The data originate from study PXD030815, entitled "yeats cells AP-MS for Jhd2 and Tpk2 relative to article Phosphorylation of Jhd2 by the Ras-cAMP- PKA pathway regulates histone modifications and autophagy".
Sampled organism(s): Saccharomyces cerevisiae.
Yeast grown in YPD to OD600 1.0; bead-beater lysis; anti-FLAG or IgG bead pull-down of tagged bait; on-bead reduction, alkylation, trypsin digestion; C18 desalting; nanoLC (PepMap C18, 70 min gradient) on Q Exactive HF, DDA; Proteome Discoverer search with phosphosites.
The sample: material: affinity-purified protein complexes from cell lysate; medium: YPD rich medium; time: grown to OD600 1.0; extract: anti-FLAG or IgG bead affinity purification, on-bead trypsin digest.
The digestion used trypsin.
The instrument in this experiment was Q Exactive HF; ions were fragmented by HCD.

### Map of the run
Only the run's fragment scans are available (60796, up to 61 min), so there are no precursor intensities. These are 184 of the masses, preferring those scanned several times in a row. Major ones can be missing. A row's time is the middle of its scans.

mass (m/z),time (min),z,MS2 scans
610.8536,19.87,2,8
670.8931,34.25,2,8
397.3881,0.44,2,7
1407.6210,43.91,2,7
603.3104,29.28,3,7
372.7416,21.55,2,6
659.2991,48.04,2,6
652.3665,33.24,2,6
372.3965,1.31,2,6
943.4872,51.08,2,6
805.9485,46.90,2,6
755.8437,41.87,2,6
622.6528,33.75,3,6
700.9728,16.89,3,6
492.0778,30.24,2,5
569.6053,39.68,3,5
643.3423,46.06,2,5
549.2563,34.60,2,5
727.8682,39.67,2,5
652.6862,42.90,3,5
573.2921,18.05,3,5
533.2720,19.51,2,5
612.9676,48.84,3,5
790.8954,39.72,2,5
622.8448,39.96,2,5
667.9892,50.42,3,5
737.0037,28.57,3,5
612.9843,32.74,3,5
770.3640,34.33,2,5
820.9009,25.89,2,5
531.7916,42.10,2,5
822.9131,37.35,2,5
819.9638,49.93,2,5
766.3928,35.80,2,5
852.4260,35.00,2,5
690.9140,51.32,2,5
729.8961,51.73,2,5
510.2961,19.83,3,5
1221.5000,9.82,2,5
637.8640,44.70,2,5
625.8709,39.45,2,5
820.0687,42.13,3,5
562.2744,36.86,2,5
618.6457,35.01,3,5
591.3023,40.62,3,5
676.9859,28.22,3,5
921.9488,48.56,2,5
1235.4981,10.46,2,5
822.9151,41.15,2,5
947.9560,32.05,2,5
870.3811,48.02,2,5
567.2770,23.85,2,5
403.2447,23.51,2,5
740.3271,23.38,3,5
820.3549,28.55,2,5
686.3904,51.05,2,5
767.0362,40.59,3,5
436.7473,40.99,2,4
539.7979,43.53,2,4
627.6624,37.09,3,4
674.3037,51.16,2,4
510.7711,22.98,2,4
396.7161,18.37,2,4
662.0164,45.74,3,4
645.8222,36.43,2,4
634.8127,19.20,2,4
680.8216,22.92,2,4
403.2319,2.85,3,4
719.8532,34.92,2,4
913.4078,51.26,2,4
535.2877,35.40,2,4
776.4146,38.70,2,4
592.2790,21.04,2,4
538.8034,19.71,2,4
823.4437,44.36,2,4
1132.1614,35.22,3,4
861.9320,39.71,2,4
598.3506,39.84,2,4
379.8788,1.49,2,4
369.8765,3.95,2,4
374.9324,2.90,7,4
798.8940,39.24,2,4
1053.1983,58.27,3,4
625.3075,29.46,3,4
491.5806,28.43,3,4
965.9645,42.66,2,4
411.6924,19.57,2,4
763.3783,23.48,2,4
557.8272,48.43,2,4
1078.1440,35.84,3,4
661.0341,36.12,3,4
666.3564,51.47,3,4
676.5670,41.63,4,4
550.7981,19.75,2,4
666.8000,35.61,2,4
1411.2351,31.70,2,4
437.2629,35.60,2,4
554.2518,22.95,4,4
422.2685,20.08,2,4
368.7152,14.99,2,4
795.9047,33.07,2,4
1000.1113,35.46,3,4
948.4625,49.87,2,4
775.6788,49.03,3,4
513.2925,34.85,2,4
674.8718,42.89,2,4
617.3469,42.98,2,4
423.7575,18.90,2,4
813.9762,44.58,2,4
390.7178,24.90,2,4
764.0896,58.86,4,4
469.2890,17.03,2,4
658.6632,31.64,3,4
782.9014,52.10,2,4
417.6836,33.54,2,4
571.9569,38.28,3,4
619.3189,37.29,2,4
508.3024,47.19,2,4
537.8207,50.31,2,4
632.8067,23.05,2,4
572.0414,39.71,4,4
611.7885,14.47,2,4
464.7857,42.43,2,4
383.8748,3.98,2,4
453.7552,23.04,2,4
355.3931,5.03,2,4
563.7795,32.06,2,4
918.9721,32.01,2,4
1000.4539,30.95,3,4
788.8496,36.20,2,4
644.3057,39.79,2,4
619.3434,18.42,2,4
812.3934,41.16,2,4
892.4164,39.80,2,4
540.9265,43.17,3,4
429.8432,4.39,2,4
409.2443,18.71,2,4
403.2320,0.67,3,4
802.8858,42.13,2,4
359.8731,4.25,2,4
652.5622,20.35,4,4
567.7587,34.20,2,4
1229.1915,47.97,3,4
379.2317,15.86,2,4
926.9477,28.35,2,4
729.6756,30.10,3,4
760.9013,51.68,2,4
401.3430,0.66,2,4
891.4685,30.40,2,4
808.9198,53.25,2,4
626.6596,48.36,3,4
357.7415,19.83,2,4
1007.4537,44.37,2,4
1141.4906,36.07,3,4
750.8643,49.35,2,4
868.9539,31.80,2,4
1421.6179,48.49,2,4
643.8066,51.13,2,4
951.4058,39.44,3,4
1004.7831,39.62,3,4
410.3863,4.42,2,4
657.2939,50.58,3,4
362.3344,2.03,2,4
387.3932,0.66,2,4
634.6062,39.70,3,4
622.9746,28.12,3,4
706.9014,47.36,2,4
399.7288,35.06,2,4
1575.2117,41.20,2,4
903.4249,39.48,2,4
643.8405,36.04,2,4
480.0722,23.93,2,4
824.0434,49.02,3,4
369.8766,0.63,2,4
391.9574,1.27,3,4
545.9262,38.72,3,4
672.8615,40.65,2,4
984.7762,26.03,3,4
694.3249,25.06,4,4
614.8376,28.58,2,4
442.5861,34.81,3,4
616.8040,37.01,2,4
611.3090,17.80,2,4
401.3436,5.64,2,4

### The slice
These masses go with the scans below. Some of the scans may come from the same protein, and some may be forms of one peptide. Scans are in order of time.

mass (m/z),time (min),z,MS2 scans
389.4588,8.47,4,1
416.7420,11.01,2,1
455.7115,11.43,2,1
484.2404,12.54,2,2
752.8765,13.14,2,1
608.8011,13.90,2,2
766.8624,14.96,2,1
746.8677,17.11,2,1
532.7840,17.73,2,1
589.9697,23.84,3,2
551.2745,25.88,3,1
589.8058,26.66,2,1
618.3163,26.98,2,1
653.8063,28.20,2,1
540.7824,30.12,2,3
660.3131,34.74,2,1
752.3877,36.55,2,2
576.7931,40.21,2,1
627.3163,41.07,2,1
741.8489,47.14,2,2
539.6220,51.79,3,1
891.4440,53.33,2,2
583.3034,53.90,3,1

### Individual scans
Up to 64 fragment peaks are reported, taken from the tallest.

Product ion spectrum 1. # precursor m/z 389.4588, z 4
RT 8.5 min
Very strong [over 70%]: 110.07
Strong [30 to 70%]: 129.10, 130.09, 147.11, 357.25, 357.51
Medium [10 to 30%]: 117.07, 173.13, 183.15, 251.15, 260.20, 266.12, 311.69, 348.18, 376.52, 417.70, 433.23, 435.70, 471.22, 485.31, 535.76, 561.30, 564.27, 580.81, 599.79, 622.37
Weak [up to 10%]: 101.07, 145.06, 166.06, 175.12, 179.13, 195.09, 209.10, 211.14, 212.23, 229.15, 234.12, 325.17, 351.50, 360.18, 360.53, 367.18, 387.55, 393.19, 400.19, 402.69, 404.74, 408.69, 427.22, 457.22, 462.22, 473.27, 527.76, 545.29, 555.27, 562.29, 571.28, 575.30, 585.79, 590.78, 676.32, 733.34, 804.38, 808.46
Leading candidate: GSLHAGSHSVHGAPLK (very high)
From: Transketolase 1 (TKL1, P23254)
Annotated peaks: 110.07 imm. H, 147.11 y1, 129.10 y1-H2O, 130.09 y1-NH3, 357.25 y3, 357.51 b11 3+, 433.23 y13 3+, 564.27 b12 2+, 599.79 b13 2+, 183.15 int(PL-CO), 485.31 y5, 311.69 y6 2+, 580.81 y12 2+, 117.07 a2, 376.52 b12 3+, 251.15 int(LH), 260.20 y2, 535.76 b11 2+, 622.37 y6, 266.12 int(HAG), 417.70 b9 2+, 408.69 b9-H2O 2+, 145.06 b2, 211.14 int(PL), 179.13 y3 2+, 325.17 y13 4+, 209.10 int(HA), 590.78 b13-H2O 2+, 400.19 b13 3+, 404.74 y8 2+, 387.55 y12 3+, 555.27 b12-H2O 2+, 545.29 y11 2+, 473.27 y9 2+, 808.46 y8, 195.09 int(HG)

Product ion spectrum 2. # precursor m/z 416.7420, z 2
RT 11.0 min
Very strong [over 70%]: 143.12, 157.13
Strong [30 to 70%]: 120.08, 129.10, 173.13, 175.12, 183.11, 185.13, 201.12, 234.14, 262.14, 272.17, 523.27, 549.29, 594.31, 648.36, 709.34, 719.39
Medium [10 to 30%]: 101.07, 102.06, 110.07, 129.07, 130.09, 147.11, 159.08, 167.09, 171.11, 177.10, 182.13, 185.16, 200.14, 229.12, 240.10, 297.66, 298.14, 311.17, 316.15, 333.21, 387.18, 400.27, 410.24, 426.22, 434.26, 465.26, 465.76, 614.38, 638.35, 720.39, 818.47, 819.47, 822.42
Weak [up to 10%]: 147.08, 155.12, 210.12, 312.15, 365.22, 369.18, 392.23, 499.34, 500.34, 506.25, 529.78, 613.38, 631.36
Leading candidate: LAVDTVSK (very high)
From: Transketolase 1 (TKL1, P23254)
Annotated peaks: 157.13 a2, 648.36 y6, 185.13 b2, 719.39 y7, 234.14 y2, 129.10 y1-H2O, 549.29 y5, 434.26 y4, 316.15 int(VDT), 147.11 y1, 298.14 int(VDT-H2O), 333.21 y3, 130.09 y1-NH3

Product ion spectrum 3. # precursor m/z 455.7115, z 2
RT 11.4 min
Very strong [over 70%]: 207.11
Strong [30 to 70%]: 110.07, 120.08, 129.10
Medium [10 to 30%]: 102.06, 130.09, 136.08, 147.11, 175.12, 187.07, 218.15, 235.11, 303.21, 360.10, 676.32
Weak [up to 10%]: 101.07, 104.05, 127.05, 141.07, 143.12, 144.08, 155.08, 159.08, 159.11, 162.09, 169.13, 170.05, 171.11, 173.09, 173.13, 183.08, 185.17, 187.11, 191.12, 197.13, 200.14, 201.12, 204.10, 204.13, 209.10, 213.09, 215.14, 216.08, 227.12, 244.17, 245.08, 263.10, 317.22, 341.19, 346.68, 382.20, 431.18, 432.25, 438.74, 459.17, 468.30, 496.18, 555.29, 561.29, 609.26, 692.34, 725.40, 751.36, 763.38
Leading candidate: SFDEDVAK (very high)
From: Transketolase 1 (TKL1, P23254)
Annotated peaks: 207.11 a2, 120.08 imm. F, 129.10 y1-H2O, 360.10 int(DED), 676.32 y6, 147.11 y1, 218.15 y2, 235.11 b2, 130.09 y1-NH3, 102.06 imm. E, 245.08 int(DE), 201.12 y2-NH3, 317.22 y3, 561.29 y5, 459.17 int(DEDV), 432.25 y4, 200.14 y2-H2O, 263.10 int(FD), 143.12 int(VA-CO), 171.11 int(VA)

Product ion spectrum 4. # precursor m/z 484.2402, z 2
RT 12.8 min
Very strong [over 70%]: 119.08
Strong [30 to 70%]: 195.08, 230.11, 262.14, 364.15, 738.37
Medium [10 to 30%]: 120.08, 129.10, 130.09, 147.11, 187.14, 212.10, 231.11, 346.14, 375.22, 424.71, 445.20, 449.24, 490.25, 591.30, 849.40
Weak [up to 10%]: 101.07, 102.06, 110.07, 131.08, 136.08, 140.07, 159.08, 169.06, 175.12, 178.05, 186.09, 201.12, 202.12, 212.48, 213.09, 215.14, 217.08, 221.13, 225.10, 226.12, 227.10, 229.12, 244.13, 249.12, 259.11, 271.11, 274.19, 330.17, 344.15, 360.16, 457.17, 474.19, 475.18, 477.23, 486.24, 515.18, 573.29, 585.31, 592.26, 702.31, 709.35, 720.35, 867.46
Leading candidate: TQFTDIDK (very high)
From: Transketolase 1 (TKL1, P23254)
Annotated peaks: 738.37 y6, 230.11 b2, 262.14 y2, 364.15 int(FTD), 591.30 y5, 375.22 y3, 147.11 y1, 490.25 y4, 129.10 y1-H2O, 120.08 imm. F, 346.14 int(FTD-H2O), 849.40 y7-NH3, 130.09 y1-NH3, 424.71 y7-H2O 2+, 231.11 int(FT-H2O), 212.10 b2-H2O, 101.07 imm. Q, 201.12 int(DI-CO), 249.12 int(FT), 221.13 int(FT-CO), 202.12 a2, 229.12 int(DI), 720.35 y6-H2O, 217.08 int(TD), 244.13 y2-H2O, 213.09 b2-NH3, 344.15 int(DID), 360.16 b3-NH3, 477.23 int(FTDI), 330.17 int(TDI), 573.29 y5-H2O

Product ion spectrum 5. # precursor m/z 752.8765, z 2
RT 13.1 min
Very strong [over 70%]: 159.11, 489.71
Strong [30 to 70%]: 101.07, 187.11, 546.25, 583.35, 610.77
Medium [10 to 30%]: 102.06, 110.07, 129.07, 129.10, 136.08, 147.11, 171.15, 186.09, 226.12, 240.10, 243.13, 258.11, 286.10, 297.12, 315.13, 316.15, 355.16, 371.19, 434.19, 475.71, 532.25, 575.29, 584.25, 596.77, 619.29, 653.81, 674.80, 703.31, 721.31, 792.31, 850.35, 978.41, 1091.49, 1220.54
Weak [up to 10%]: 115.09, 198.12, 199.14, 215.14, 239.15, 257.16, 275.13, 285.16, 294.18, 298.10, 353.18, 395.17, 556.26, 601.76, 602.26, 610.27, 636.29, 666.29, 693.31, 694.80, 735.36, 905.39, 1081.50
Leading candidate: VVPQEVYDHYQK (low)
From: Transketolase 1 (TKL1, P23254), if the peptide is right
Annotated peaks: 101.07 imm. Q, 110.07 imm. H, 129.10 y1-H2O, 171.15 a2, 653.81 y10 2+, 136.08 imm. Y, 102.06 imm. E, 596.77 y9-NH3 2+, 147.11 y1, 575.29 y4, 1081.50 y8, 199.14 b2, 257.16 y2-H2O

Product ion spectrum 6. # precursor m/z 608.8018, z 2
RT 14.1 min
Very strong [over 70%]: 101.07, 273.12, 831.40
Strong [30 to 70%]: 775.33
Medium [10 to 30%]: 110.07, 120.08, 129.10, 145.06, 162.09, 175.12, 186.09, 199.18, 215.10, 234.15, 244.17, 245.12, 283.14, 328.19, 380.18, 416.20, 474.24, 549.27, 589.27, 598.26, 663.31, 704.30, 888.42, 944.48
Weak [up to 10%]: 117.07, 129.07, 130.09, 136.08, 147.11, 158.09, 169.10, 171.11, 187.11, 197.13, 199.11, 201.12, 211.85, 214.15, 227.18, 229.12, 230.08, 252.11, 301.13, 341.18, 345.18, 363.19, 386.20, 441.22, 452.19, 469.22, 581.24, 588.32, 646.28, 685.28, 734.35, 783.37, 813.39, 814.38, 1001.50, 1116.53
Leading candidate: SGQLPANWESK (very high)
From: Transketolase 1 (TKL1, P23254)
Annotated peaks: 831.40 y7, 273.12 b3, 101.07 imm. Q, 145.06 b2, 283.14 int(PAN), 944.48 y8, 598.26 int(PANWE), 416.20 y7 2+, 129.10 y1-H2O, 245.12 a3, 663.31 y5, 234.15 y2, 549.27 y4, 386.20 b4, 147.11 y1, 117.07 a2, 130.09 y1-NH3, 734.35 y6, 469.22 int(PANW), 813.39 y7-H2O, 363.19 y3, 345.18 y3-H2O, 646.28 y5-NH3, 814.38 y7-NH3

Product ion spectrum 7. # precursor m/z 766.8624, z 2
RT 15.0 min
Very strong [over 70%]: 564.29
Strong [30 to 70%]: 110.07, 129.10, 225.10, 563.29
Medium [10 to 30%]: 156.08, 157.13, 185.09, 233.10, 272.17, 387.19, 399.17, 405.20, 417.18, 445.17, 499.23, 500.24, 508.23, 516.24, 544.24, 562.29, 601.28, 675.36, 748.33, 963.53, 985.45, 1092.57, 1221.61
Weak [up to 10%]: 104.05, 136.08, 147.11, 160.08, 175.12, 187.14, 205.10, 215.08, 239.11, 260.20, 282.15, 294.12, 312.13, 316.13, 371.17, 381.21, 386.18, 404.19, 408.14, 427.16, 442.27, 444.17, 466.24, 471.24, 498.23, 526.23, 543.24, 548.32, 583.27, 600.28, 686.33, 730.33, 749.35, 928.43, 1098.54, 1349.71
Leading candidate: MTTTIGYGSLHAGSH (very high)
From: Transketolase 1 (TKL1, P23254)
Annotated peaks: 110.07 imm. H, 225.10 y2-H2O, 985.45 y10, 417.18 b4-H2O, 508.23 y5, 233.10 b2, 156.08 y1, 371.17 y4, 316.13 b3-H2O, 136.08 imm. Y, 928.43 y9, 205.10 a2, 104.05 imm. M, 1098.54 y11, 215.08 b2-H2O

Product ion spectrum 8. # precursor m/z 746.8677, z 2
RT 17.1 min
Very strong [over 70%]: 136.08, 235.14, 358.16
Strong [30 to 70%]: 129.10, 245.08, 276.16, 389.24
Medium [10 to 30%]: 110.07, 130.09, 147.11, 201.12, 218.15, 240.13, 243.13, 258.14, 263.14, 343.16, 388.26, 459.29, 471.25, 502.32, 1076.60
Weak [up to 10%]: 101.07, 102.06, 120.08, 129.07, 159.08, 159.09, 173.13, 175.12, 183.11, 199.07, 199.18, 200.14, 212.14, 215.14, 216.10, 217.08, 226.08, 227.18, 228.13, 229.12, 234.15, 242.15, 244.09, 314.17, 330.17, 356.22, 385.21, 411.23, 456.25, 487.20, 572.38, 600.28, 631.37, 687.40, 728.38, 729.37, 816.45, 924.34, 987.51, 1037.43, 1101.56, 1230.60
Leading candidate: YVENGNEDLAGIAK (very high)
From: Transketolase 1 (TKL1, P23254)
Annotated peaks: 358.16 int(EDL), 136.08 imm. Y, 235.14 a2, 129.10 y1-H2O, 147.11 y1, 343.16 int(VEN), 263.14 b2, 218.15 y2, 388.26 y4, 459.29 y5, 130.09 y1-NH3, 201.12 y2-NH3, 1230.60 y12, 572.38 y6, 1101.56 y11, 987.51 y10, 687.40 y7, 102.06 imm. E, 816.45 y8, 200.14 y2-H2O, 242.15 int(LAG)

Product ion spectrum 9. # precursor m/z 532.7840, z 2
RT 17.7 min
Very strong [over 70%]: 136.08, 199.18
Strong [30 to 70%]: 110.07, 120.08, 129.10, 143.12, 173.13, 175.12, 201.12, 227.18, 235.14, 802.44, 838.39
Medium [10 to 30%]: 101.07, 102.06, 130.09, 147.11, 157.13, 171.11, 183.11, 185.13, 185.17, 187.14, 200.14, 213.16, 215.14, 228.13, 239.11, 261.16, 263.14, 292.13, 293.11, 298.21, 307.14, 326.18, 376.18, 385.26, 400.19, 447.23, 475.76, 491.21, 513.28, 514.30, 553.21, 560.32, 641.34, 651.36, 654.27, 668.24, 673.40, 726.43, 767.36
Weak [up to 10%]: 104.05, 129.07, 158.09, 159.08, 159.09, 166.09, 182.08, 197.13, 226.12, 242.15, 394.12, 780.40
Leading candidate: LIAIYDDNK (very high)
From: Transketolase 1 (TKL1, P23254)
Annotated peaks: 199.18 a2, 136.08 imm. Y, 129.10 y1-H2O, 227.18 b2, 838.39 y7, 261.16 y2, 654.27 y5, 147.11 y1, 130.09 y1-NH3, 376.18 y3, 298.21 b3, 491.21 y4, 767.36 y6, 394.12 int(YDD)

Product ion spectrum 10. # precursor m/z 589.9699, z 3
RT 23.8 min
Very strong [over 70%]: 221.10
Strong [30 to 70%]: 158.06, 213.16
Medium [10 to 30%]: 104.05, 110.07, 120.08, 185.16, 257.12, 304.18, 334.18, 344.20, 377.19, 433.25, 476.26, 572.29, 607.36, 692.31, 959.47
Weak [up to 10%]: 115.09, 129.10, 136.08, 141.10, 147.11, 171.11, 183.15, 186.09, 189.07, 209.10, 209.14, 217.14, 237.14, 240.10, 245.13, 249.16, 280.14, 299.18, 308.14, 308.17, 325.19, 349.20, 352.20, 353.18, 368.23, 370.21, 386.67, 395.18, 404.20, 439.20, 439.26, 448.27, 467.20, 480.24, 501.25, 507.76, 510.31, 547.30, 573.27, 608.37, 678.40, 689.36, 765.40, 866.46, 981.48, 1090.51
Leading candidate: ANSGHPGAPLGMAPAAHVL (very high)
From: Transketolase 1 (TKL1, P23254)
Annotated peaks: 213.16 y2-H2O, 104.05 imm. M, 607.36 y6, 377.19 int(PAAH), 304.18 y6 2+, 692.31 b8, 959.47 b11, 110.07 imm. H, 476.26 int(PAAHV), 368.23 y3, 467.20 b5, 678.40 y7, 866.46 y9, 395.18 b9 2+, 1090.51 b12, 510.31 y5, 186.09 b2, 386.67 b9-NH3 2+, 439.20 a5, 280.14 int(AAH), 308.17 int(AHV), 480.24 b11 2+, 439.26 y4

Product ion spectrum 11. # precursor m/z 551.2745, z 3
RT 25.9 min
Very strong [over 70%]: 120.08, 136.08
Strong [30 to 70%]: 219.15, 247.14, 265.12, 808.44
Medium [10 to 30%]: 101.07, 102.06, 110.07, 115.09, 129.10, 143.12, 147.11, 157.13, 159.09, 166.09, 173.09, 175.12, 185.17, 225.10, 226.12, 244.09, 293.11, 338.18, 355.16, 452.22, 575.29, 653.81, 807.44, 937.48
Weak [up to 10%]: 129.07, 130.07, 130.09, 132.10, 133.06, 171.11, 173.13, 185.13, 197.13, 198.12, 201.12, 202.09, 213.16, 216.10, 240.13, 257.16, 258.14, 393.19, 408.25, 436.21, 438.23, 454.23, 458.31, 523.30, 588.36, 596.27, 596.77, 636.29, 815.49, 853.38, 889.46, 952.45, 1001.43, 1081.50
Leading candidate: FVVPQEVYDHYQK (very high)
From: Transketolase 1 (TKL1, P23254)
Annotated peaks: 120.08 imm. F, 136.08 imm. Y, 219.15 a2, 247.14 b2, 129.10 y1-H2O, 110.07 imm. H, 226.12 int(PQ), 653.81 y10 2+, 147.11 y1, 355.16 int(PQE), 102.06 imm. E, 575.29 y4, 101.07 imm. Q, 1081.50 y8, 853.38 y6, 130.09 y1-NH3, 436.21 y10 3+, 197.13 int(VP), 198.12 int(PQ-CO), 596.77 y9-NH3 2+, 952.45 y7, 596.27 y9-H2O 2+, 258.14 y2-NH3

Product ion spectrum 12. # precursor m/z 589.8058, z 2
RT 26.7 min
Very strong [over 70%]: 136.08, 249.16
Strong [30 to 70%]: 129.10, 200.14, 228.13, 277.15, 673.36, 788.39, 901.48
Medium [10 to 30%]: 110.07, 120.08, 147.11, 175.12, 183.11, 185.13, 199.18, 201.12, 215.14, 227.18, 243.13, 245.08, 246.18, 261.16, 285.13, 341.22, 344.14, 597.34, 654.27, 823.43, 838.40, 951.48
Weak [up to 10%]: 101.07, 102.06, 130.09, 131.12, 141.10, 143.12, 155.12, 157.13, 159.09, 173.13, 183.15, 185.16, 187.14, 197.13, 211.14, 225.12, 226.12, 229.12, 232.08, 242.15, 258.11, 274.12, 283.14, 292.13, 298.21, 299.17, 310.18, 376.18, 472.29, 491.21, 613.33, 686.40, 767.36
Compared with scan 9, this peptide measures about 114.04 Da heavier. The peaks in common include that scan's y1, y2, y3, y4, y5, y6 and y7. Moved by the same mass: that scan's b2 to 341.22 (b3 here).
Leading candidate: NLIAIYDDNK (very high)
From: Transketolase 1 (TKL1, P23254)
Annotated peaks: 136.08 imm. Y, 200.14 a2, 228.13 b2, 129.10 y1-H2O, 341.22 b3, 838.40 y7, 147.11 y1, 951.48 y8, 654.27 y5, 261.16 y2, 130.09 y1-NH3, 491.21 y4, 767.36 y6, 298.21 int(LIA), 376.18 y3

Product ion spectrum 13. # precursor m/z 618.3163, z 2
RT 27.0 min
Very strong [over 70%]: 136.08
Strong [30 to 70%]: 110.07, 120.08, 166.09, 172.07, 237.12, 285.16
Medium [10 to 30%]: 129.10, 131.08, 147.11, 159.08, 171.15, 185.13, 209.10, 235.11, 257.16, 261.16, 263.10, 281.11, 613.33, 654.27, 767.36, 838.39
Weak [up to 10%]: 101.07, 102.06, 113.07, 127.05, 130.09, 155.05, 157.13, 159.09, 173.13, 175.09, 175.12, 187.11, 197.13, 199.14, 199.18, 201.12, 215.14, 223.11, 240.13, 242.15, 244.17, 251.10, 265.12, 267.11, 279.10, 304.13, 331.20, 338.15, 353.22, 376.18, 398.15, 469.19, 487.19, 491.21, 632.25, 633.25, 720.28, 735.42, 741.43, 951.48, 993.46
Against scan 12, the neutral mass is about 57.02 Da heavier. The peaks in common include that scan's y1, y2, y3, y4, y5, y6, y7 and y8. Moved by the same mass: scan 12's b2 to 285.16 (b3 here).
Leading candidate: GNLIAIYDDNK (very high)
From: Transketolase 1 (TKL1, P23254)
Annotated peaks: 136.08 imm. Y, 172.07 b2, 285.16 b3, 838.39 y7, 129.10 y1-H2O, 654.27 y5, 261.16 y2, 257.16 a3, 147.11 y1, 767.36 y6, 491.21 y4, 376.18 y3, 951.48 y8, 155.05 b2-NH3, 130.09 y1-NH3

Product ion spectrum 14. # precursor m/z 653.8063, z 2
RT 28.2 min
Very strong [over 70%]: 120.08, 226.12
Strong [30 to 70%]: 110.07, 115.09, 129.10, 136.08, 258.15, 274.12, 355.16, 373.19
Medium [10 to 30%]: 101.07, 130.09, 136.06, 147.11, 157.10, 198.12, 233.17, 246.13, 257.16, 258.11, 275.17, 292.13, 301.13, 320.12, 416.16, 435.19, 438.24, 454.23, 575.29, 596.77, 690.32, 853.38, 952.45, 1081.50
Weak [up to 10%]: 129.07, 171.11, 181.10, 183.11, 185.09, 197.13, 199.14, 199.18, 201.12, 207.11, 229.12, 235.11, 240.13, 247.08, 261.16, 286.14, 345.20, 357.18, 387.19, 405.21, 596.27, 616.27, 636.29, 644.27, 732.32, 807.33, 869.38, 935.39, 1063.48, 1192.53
Relative to scan 11, this peptide measures about 345.20 Da lighter. Shared peaks include scan 11's y1, y4, y6, y7 and y8.
Leading candidate: PQEVYDHYQK (very high)
From: Transketolase 1 (TKL1, P23254)
Annotated peaks: 226.12 b2, 136.08 imm. Y, 258.15 y2-NH3, 355.16 b3, 129.10 y1-H2O, 110.07 imm. H, 575.29 y4, 198.12 a2, 147.11 y1, 1081.50 y8, 438.24 y3, 853.38 y6, 101.07 imm. Q, 416.16 int(YDH), 258.11 int(QE), 130.09 y1-NH3, 454.23 b4, 257.16 y2-H2O, 952.45 y7, 435.19 b7 2+, 596.77 y9-NH3 2+, 275.17 y2, 292.13 int(YQ), 690.32 y5, 301.13 int(HY), 201.12 int(EV-CO), 596.27 y9-H2O 2+, 1192.53 y9-NH3, 1063.48 y8-H2O, 732.32 b6, 869.38 b7, 357.18 int(QEV), 229.12 int(EV)

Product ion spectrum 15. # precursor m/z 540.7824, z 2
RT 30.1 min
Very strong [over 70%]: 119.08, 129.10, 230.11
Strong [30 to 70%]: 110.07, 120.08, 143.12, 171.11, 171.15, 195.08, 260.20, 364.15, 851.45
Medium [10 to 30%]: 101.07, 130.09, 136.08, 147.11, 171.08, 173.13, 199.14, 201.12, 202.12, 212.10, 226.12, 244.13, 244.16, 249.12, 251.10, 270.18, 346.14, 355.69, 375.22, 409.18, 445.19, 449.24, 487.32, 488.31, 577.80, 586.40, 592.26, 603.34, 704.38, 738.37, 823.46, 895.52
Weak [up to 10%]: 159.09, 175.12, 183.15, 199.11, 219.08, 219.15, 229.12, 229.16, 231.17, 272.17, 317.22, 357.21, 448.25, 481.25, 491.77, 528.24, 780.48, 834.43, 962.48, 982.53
Relative to scan 4, the neutral mass is about 113.08 Da heavier. The peaks in common include scan 4's b2. Shifted by that mass: that scan's y1 to 260.20 (y2 here), y2 to 375.22 (y3 here), y3 to 488.31 (y4 here), y4 to 603.34 (y5 here), y5 to 704.38 (y6 here).
Leading candidate: TQFTDIDKL (very high)
From: Transketolase 1 (TKL1, P23254)
Annotated peaks: 230.11 b2, 851.45 y7, 120.08 imm. F, 260.20 y2, 364.15 int(FTD), 375.22 y3, 704.38 y6, 603.34 y5, 488.31 y4, 101.07 imm. Q, 346.14 int(FTD-H2O), 212.10 b2-H2O, 445.19 int(TDID), 202.12 a2, 962.48 y8-NH3, 357.21 y3-H2O, 481.25 y8-H2O 2+

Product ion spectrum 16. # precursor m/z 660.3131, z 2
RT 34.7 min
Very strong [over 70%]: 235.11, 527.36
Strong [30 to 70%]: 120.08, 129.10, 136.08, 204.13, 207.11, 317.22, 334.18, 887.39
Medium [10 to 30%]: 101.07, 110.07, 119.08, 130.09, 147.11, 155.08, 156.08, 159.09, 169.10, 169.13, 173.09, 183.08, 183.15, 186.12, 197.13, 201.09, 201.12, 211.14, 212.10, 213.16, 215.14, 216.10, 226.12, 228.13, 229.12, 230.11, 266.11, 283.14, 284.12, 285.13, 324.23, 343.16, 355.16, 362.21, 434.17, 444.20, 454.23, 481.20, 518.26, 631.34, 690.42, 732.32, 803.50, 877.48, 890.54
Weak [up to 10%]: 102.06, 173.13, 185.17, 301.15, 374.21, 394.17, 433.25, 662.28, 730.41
Leading candidate: SFVVPQEVYDH (high)
From: Transketolase 1 (TKL1, P23254)
Annotated peaks: 235.11 b2, 334.18 b3, 207.11 a2, 887.39 y7, 120.08 imm. F, 136.08 imm. Y, 110.07 imm. H, 355.16 int(PQE), 101.07 imm. Q, 454.23 int(VPQE), 444.20 y7 2+, 156.08 y1, 434.17 y3, 732.32 int(PQEVYD), 662.28 y5, 102.06 imm. E, 433.25 b4

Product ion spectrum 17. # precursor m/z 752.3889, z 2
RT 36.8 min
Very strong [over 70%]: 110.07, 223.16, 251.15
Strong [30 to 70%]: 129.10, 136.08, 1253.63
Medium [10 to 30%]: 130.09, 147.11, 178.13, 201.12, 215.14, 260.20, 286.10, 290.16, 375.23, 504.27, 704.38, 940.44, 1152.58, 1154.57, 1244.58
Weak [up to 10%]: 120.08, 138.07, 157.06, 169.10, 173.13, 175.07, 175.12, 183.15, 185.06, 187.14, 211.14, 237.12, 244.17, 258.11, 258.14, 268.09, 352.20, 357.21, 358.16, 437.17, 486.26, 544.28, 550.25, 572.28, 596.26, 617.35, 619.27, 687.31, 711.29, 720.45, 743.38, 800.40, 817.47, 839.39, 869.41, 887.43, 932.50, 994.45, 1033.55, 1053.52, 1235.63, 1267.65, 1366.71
Leading candidate: HLTGYDLSIEDLK (very high)
From: Transketolase 1 (TKL1, P23254)
Annotated peaks: 251.15 b2, 223.16 a2, 110.07 imm. H, 1253.63 y11, 136.08 imm. Y, 129.10 y1-H2O, 147.11 y1, 260.20 y2, 130.09 y1-NH3, 504.27 y4, 1244.58 b11, 201.12 int(LS), 375.23 y3, 1152.58 y10, 215.14 int(LT), 704.38 y6, 869.41 b8-H2O, 887.43 b8, 817.47 y7, 743.38 prec-H2O 2+, 1366.71 y12, 687.31 b6, 800.40 b7, 617.35 y5, 357.21 y3-H2O, 437.17 int(TGYD), 932.50 y8, 352.20 b3, 358.16 int(IED), 173.13 int(LS-CO), 187.14 int(LT-CO), 572.28 b5, 1235.63 y11-H2O, 486.26 y4-H2O

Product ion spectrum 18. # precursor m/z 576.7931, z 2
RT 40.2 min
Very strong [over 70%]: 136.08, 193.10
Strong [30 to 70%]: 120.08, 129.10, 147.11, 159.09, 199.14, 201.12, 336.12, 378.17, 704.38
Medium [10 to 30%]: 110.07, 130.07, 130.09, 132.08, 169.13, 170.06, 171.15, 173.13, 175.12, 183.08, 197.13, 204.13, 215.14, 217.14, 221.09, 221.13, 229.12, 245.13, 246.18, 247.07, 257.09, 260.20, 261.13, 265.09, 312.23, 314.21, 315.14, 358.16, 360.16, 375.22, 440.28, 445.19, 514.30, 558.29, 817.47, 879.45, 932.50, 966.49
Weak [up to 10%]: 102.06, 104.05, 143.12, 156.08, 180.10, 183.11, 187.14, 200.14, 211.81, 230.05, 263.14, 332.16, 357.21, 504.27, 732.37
Relative to scan 17, the neutral mass is about 351.19 Da lighter. Recurring here: that scan's y1, y2, y3, y4, y6, y7 and y8. Shifted by that mass: scan 17's b5 to 221.09 (b2 here), b6 to 336.12 (b3 here).
Leading candidate: GYDLSIEDLK (very high)
From: Transketolase 1 (TKL1, P23254)
Annotated peaks: 193.10 a2, 136.08 imm. Y, 129.10 y1-H2O, 336.12 b3, 704.38 y6, 147.11 y1, 221.09 b2, 932.50 y8, 130.09 y1-NH3, 375.22 y3, 260.20 y2, 817.47 y7, 314.21 int(LSI), 358.16 int(IED), 445.19 int(SIED), 504.27 y4, 357.21 y3-H2O, 102.06 imm. E

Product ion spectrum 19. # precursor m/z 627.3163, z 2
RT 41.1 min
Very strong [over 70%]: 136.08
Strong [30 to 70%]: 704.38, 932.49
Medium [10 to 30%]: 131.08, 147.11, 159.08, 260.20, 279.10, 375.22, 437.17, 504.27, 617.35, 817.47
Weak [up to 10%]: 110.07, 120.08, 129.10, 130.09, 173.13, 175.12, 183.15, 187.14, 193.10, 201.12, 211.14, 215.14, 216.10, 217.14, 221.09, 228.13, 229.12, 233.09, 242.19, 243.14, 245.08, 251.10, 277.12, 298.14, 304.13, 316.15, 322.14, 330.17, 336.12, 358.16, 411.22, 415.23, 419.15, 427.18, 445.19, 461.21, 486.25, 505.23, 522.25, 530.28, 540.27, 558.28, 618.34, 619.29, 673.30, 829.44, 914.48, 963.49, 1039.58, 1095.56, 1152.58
Relative to scan 18, this peptide measures about 101.05 Da heavier. Recurring here: that scan's y1, y2, y3, y4, y6, y7 and y8. Moved by the same mass: scan 18's b2 to 322.14 (b3 here), b3 to 437.17 (b4 here).
Leading candidate: TGYDLSIEDLK (very high)
From: Transketolase 1 (TKL1, P23254)
Annotated peaks: 136.08 imm. Y, 704.38 y6, 932.49 y8, 159.08 b2, 817.47 y7, 260.20 y2, 437.17 b4, 131.08 a2, 504.27 y4, 279.10 int(YD), 375.22 y3, 147.11 y1, 617.35 y5, 445.19 int(SIED), 201.12 int(LS), 129.10 y1-H2O, 336.12 int(GYD), 1095.56 y9, 193.10 int(GY-CO), 173.13 int(LS-CO), 322.14 b3, 1152.58 y10, 358.16 int(IED), 251.10 int(YD-CO), 130.09 y1-NH3, 221.09 int(GY), 316.15 int(DLS), 486.25 y4-H2O, 229.12 int(DL), 419.15 b4-H2O, 298.14 int(DLS-H2O), 215.14 int(IE-CO), 330.17 int(SIE), 304.13 b3-H2O, 914.48 y8-H2O, 242.19 y2-H2O, 243.14 int(IE), 245.08 int(ED)

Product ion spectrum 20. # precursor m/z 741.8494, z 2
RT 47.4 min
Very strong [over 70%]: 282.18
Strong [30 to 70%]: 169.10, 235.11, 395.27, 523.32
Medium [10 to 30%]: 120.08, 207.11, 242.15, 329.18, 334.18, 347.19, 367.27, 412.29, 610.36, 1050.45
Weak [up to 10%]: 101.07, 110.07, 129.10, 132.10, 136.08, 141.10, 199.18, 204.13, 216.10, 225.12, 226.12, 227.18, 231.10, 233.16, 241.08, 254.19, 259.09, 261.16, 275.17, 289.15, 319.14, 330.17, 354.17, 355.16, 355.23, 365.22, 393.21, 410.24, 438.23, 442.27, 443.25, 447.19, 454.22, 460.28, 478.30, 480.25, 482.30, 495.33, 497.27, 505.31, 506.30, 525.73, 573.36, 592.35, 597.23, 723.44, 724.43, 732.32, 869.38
Leading candidate: SFVVPQEVYDHY (low)
From: Transketolase 1 (TKL1, P23254), if the peptide is right
Annotated peaks: 235.11 b2, 334.18 b3, 120.08 imm. F, 1050.45 y8, 207.11 a2, 525.73 y8 2+, 101.07 imm. Q, 319.14 y2, 110.07 imm. H, 597.23 y4, 136.08 imm. Y

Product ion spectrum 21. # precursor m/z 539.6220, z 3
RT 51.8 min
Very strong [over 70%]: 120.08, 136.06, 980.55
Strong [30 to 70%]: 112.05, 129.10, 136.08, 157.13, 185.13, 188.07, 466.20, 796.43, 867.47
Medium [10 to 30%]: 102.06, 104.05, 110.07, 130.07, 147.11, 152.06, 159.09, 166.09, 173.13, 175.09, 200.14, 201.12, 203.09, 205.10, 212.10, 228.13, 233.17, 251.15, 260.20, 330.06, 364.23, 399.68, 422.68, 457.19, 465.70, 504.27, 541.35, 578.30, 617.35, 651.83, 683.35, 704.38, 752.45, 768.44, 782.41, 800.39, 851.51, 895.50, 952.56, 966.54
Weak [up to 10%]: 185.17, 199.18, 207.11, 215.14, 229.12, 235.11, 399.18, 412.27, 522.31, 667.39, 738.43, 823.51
Against scan 17, this peptide measures about 113.08 Da heavier. Recurring here: scan 17's y1, y2, y4, y5 and y6. Moved by the same mass: scan 17's b2 to 364.23 (b3 here), b6 to 800.39 (b7 here).
Leading candidate: LHLTGYDLSIEDLK (high)
From: Transketolase 1 (TKL1, P23254)
Annotated peaks: 129.10 y1-H2O, 136.08 imm. Y, 251.15 b2, 704.38 y6, 110.07 imm. H, 102.06 imm. E, 800.39 b7, 260.20 y2, 147.11 y1, 364.23 b3, 504.27 y4, 617.35 y5

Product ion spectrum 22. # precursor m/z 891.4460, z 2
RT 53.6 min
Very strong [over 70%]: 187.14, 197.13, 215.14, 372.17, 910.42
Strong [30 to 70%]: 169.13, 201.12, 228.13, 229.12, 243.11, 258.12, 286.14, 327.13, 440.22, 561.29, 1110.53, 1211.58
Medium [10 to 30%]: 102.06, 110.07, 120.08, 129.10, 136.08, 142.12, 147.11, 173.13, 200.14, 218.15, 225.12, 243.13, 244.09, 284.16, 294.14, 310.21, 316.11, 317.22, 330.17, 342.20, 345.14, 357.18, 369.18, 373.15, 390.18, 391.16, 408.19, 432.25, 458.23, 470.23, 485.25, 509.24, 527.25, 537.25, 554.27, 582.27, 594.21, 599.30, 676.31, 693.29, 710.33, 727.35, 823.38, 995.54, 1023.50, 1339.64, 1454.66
Against scan 3, this peptide measures about 871.47 Da heavier. Shared peaks include scan 3's y1, y2, y3, y4, y5 and y6.
Leading candidate: ITIDGATSISFDEDVAK (very high)
From: Transketolase 1 (TKL1, P23254)
Annotated peaks: 187.14 a2, 215.14 b2, 910.42 y8, 197.13 b2-H2O, 201.12 y2-NH3, 229.12 int(ID), 1211.58 y11, 1110.53 y10, 561.29 y5, 286.14 int(IDG), 218.15 y2, 1023.50 y9, 432.25 y4, 1339.64 y13, 330.17 int(TID), 1454.66 y14, 676.31 y6, 244.09 int(DGA), 310.21 b3-H2O, 317.22 y3, 129.10 y1-H2O, 823.38 y7, 200.14 y2-H2O, 357.18 int(IDGA), 345.14 int(DGAT), 120.08 imm. F, 147.11 y1, 102.06 imm. E

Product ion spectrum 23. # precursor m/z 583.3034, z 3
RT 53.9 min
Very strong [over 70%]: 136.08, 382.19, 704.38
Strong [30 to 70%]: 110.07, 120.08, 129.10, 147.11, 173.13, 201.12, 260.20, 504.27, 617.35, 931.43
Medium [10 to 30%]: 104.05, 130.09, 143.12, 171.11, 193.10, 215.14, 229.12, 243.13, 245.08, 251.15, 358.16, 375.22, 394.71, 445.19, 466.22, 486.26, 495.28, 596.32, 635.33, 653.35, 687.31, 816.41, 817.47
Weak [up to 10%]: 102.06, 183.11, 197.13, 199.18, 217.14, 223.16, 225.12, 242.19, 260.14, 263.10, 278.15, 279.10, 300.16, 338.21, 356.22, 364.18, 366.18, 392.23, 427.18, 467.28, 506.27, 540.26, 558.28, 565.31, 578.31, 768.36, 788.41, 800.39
Relative to scan 21, this peptide measures about 131.04 Da heavier. Shared peaks include that scan's y1, y2, y4, y5 and y6. Moved by the same mass: that scan's b2 to 382.19 (b3 here), b3 to 495.28 (b4 here), b7 to 931.43 (b8 here).
Leading candidate: MLHLTGYDLSIEDLK (very high)
From: Transketolase 1 (TKL1, P23254)
Annotated peaks: 704.38 y6, 382.19 b3, 136.08 imm. Y, 260.20 y2, 201.12 int(LS), 931.43 b8, 504.27 y4, 173.13 int(LS-CO), 617.35 y5, 110.07 imm. H, 147.11 y1, 129.10 y1-H2O, 375.22 y3, 495.28 b4, 251.15 int(LH), 445.19 int(SIED), 358.16 int(IED), 653.35 b6, 596.32 b5, 817.47 y7, 486.26 y4-H2O, 243.13 int(IE), 130.09 y1-NH3, 816.41 b7, 215.14 int(LT), 104.05 imm. M, 245.08 int(ED), 229.12 int(DL), 466.22 b8 2+, 635.33 b6-H2O, 217.14 a2, 183.11 int(LS-H2O), 223.16 int(LH-CO), 242.19 y2-H2O, 364.18 b3-H2O, 225.12 int(IE-H2O), 788.41 a7, 279.10 int(YD), 578.31 b5-H2O, 197.13 int(LT-H2O), 102.06 imm. E

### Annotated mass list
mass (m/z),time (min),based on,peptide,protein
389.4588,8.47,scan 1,GSLHAGSHSVHGAPLK,TKL1
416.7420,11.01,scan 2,LAVDTVSK,TKL1
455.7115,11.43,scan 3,SFDEDVAK,TKL1
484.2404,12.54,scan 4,TQFTDIDK,TKL1
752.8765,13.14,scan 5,VVPQEVYDHYQK (uncertain),"TKL1, if the peptide is right"
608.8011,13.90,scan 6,SGQLPANWESK,TKL1
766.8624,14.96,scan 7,MTTTIGYGSLHAGSH,TKL1
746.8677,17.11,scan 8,YVENGNEDLAGIAK,TKL1
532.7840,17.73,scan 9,LIAIYDDNK,TKL1
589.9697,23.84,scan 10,ANSGHPGAPLGMAPAAHVL,TKL1
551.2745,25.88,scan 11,FVVPQEVYDHYQK,TKL1
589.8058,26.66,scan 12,NLIAIYDDNK,TKL1
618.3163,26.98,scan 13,GNLIAIYDDNK,TKL1
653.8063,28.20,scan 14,PQEVYDHYQK,TKL1
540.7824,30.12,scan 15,TQFTDIDKL,TKL1
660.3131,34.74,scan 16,SFVVPQEVYDH,TKL1
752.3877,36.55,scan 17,HLTGYDLSIEDLK,TKL1
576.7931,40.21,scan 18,GYDLSIEDLK,TKL1
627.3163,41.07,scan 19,TGYDLSIEDLK,TKL1
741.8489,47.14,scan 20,SFVVPQEVYDHY (only a guess),"TKL1, if the peptide is right"
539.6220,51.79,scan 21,LHLTGYDLSIEDLK,TKL1
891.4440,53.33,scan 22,ITIDGATSISFDEDVAK,TKL1
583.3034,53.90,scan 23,MLHLTGYDLSIEDLK,TKL1

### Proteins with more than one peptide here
- Scans 1, 2, 3, 4, 6, 7, 8, 9, 10, 11, 12, 13, 14, 15, 16, 17, 18, 19, 21, 22 and 23: 21 peptides of Transketolase 1 (TKL1, P23254). These scans cover residues 2-10, 18-44, 77-91, 178-205, 216-229, 246-268, 286-299 and 335-345 of its 680 residues. Scans 5 and 20 may belong here too.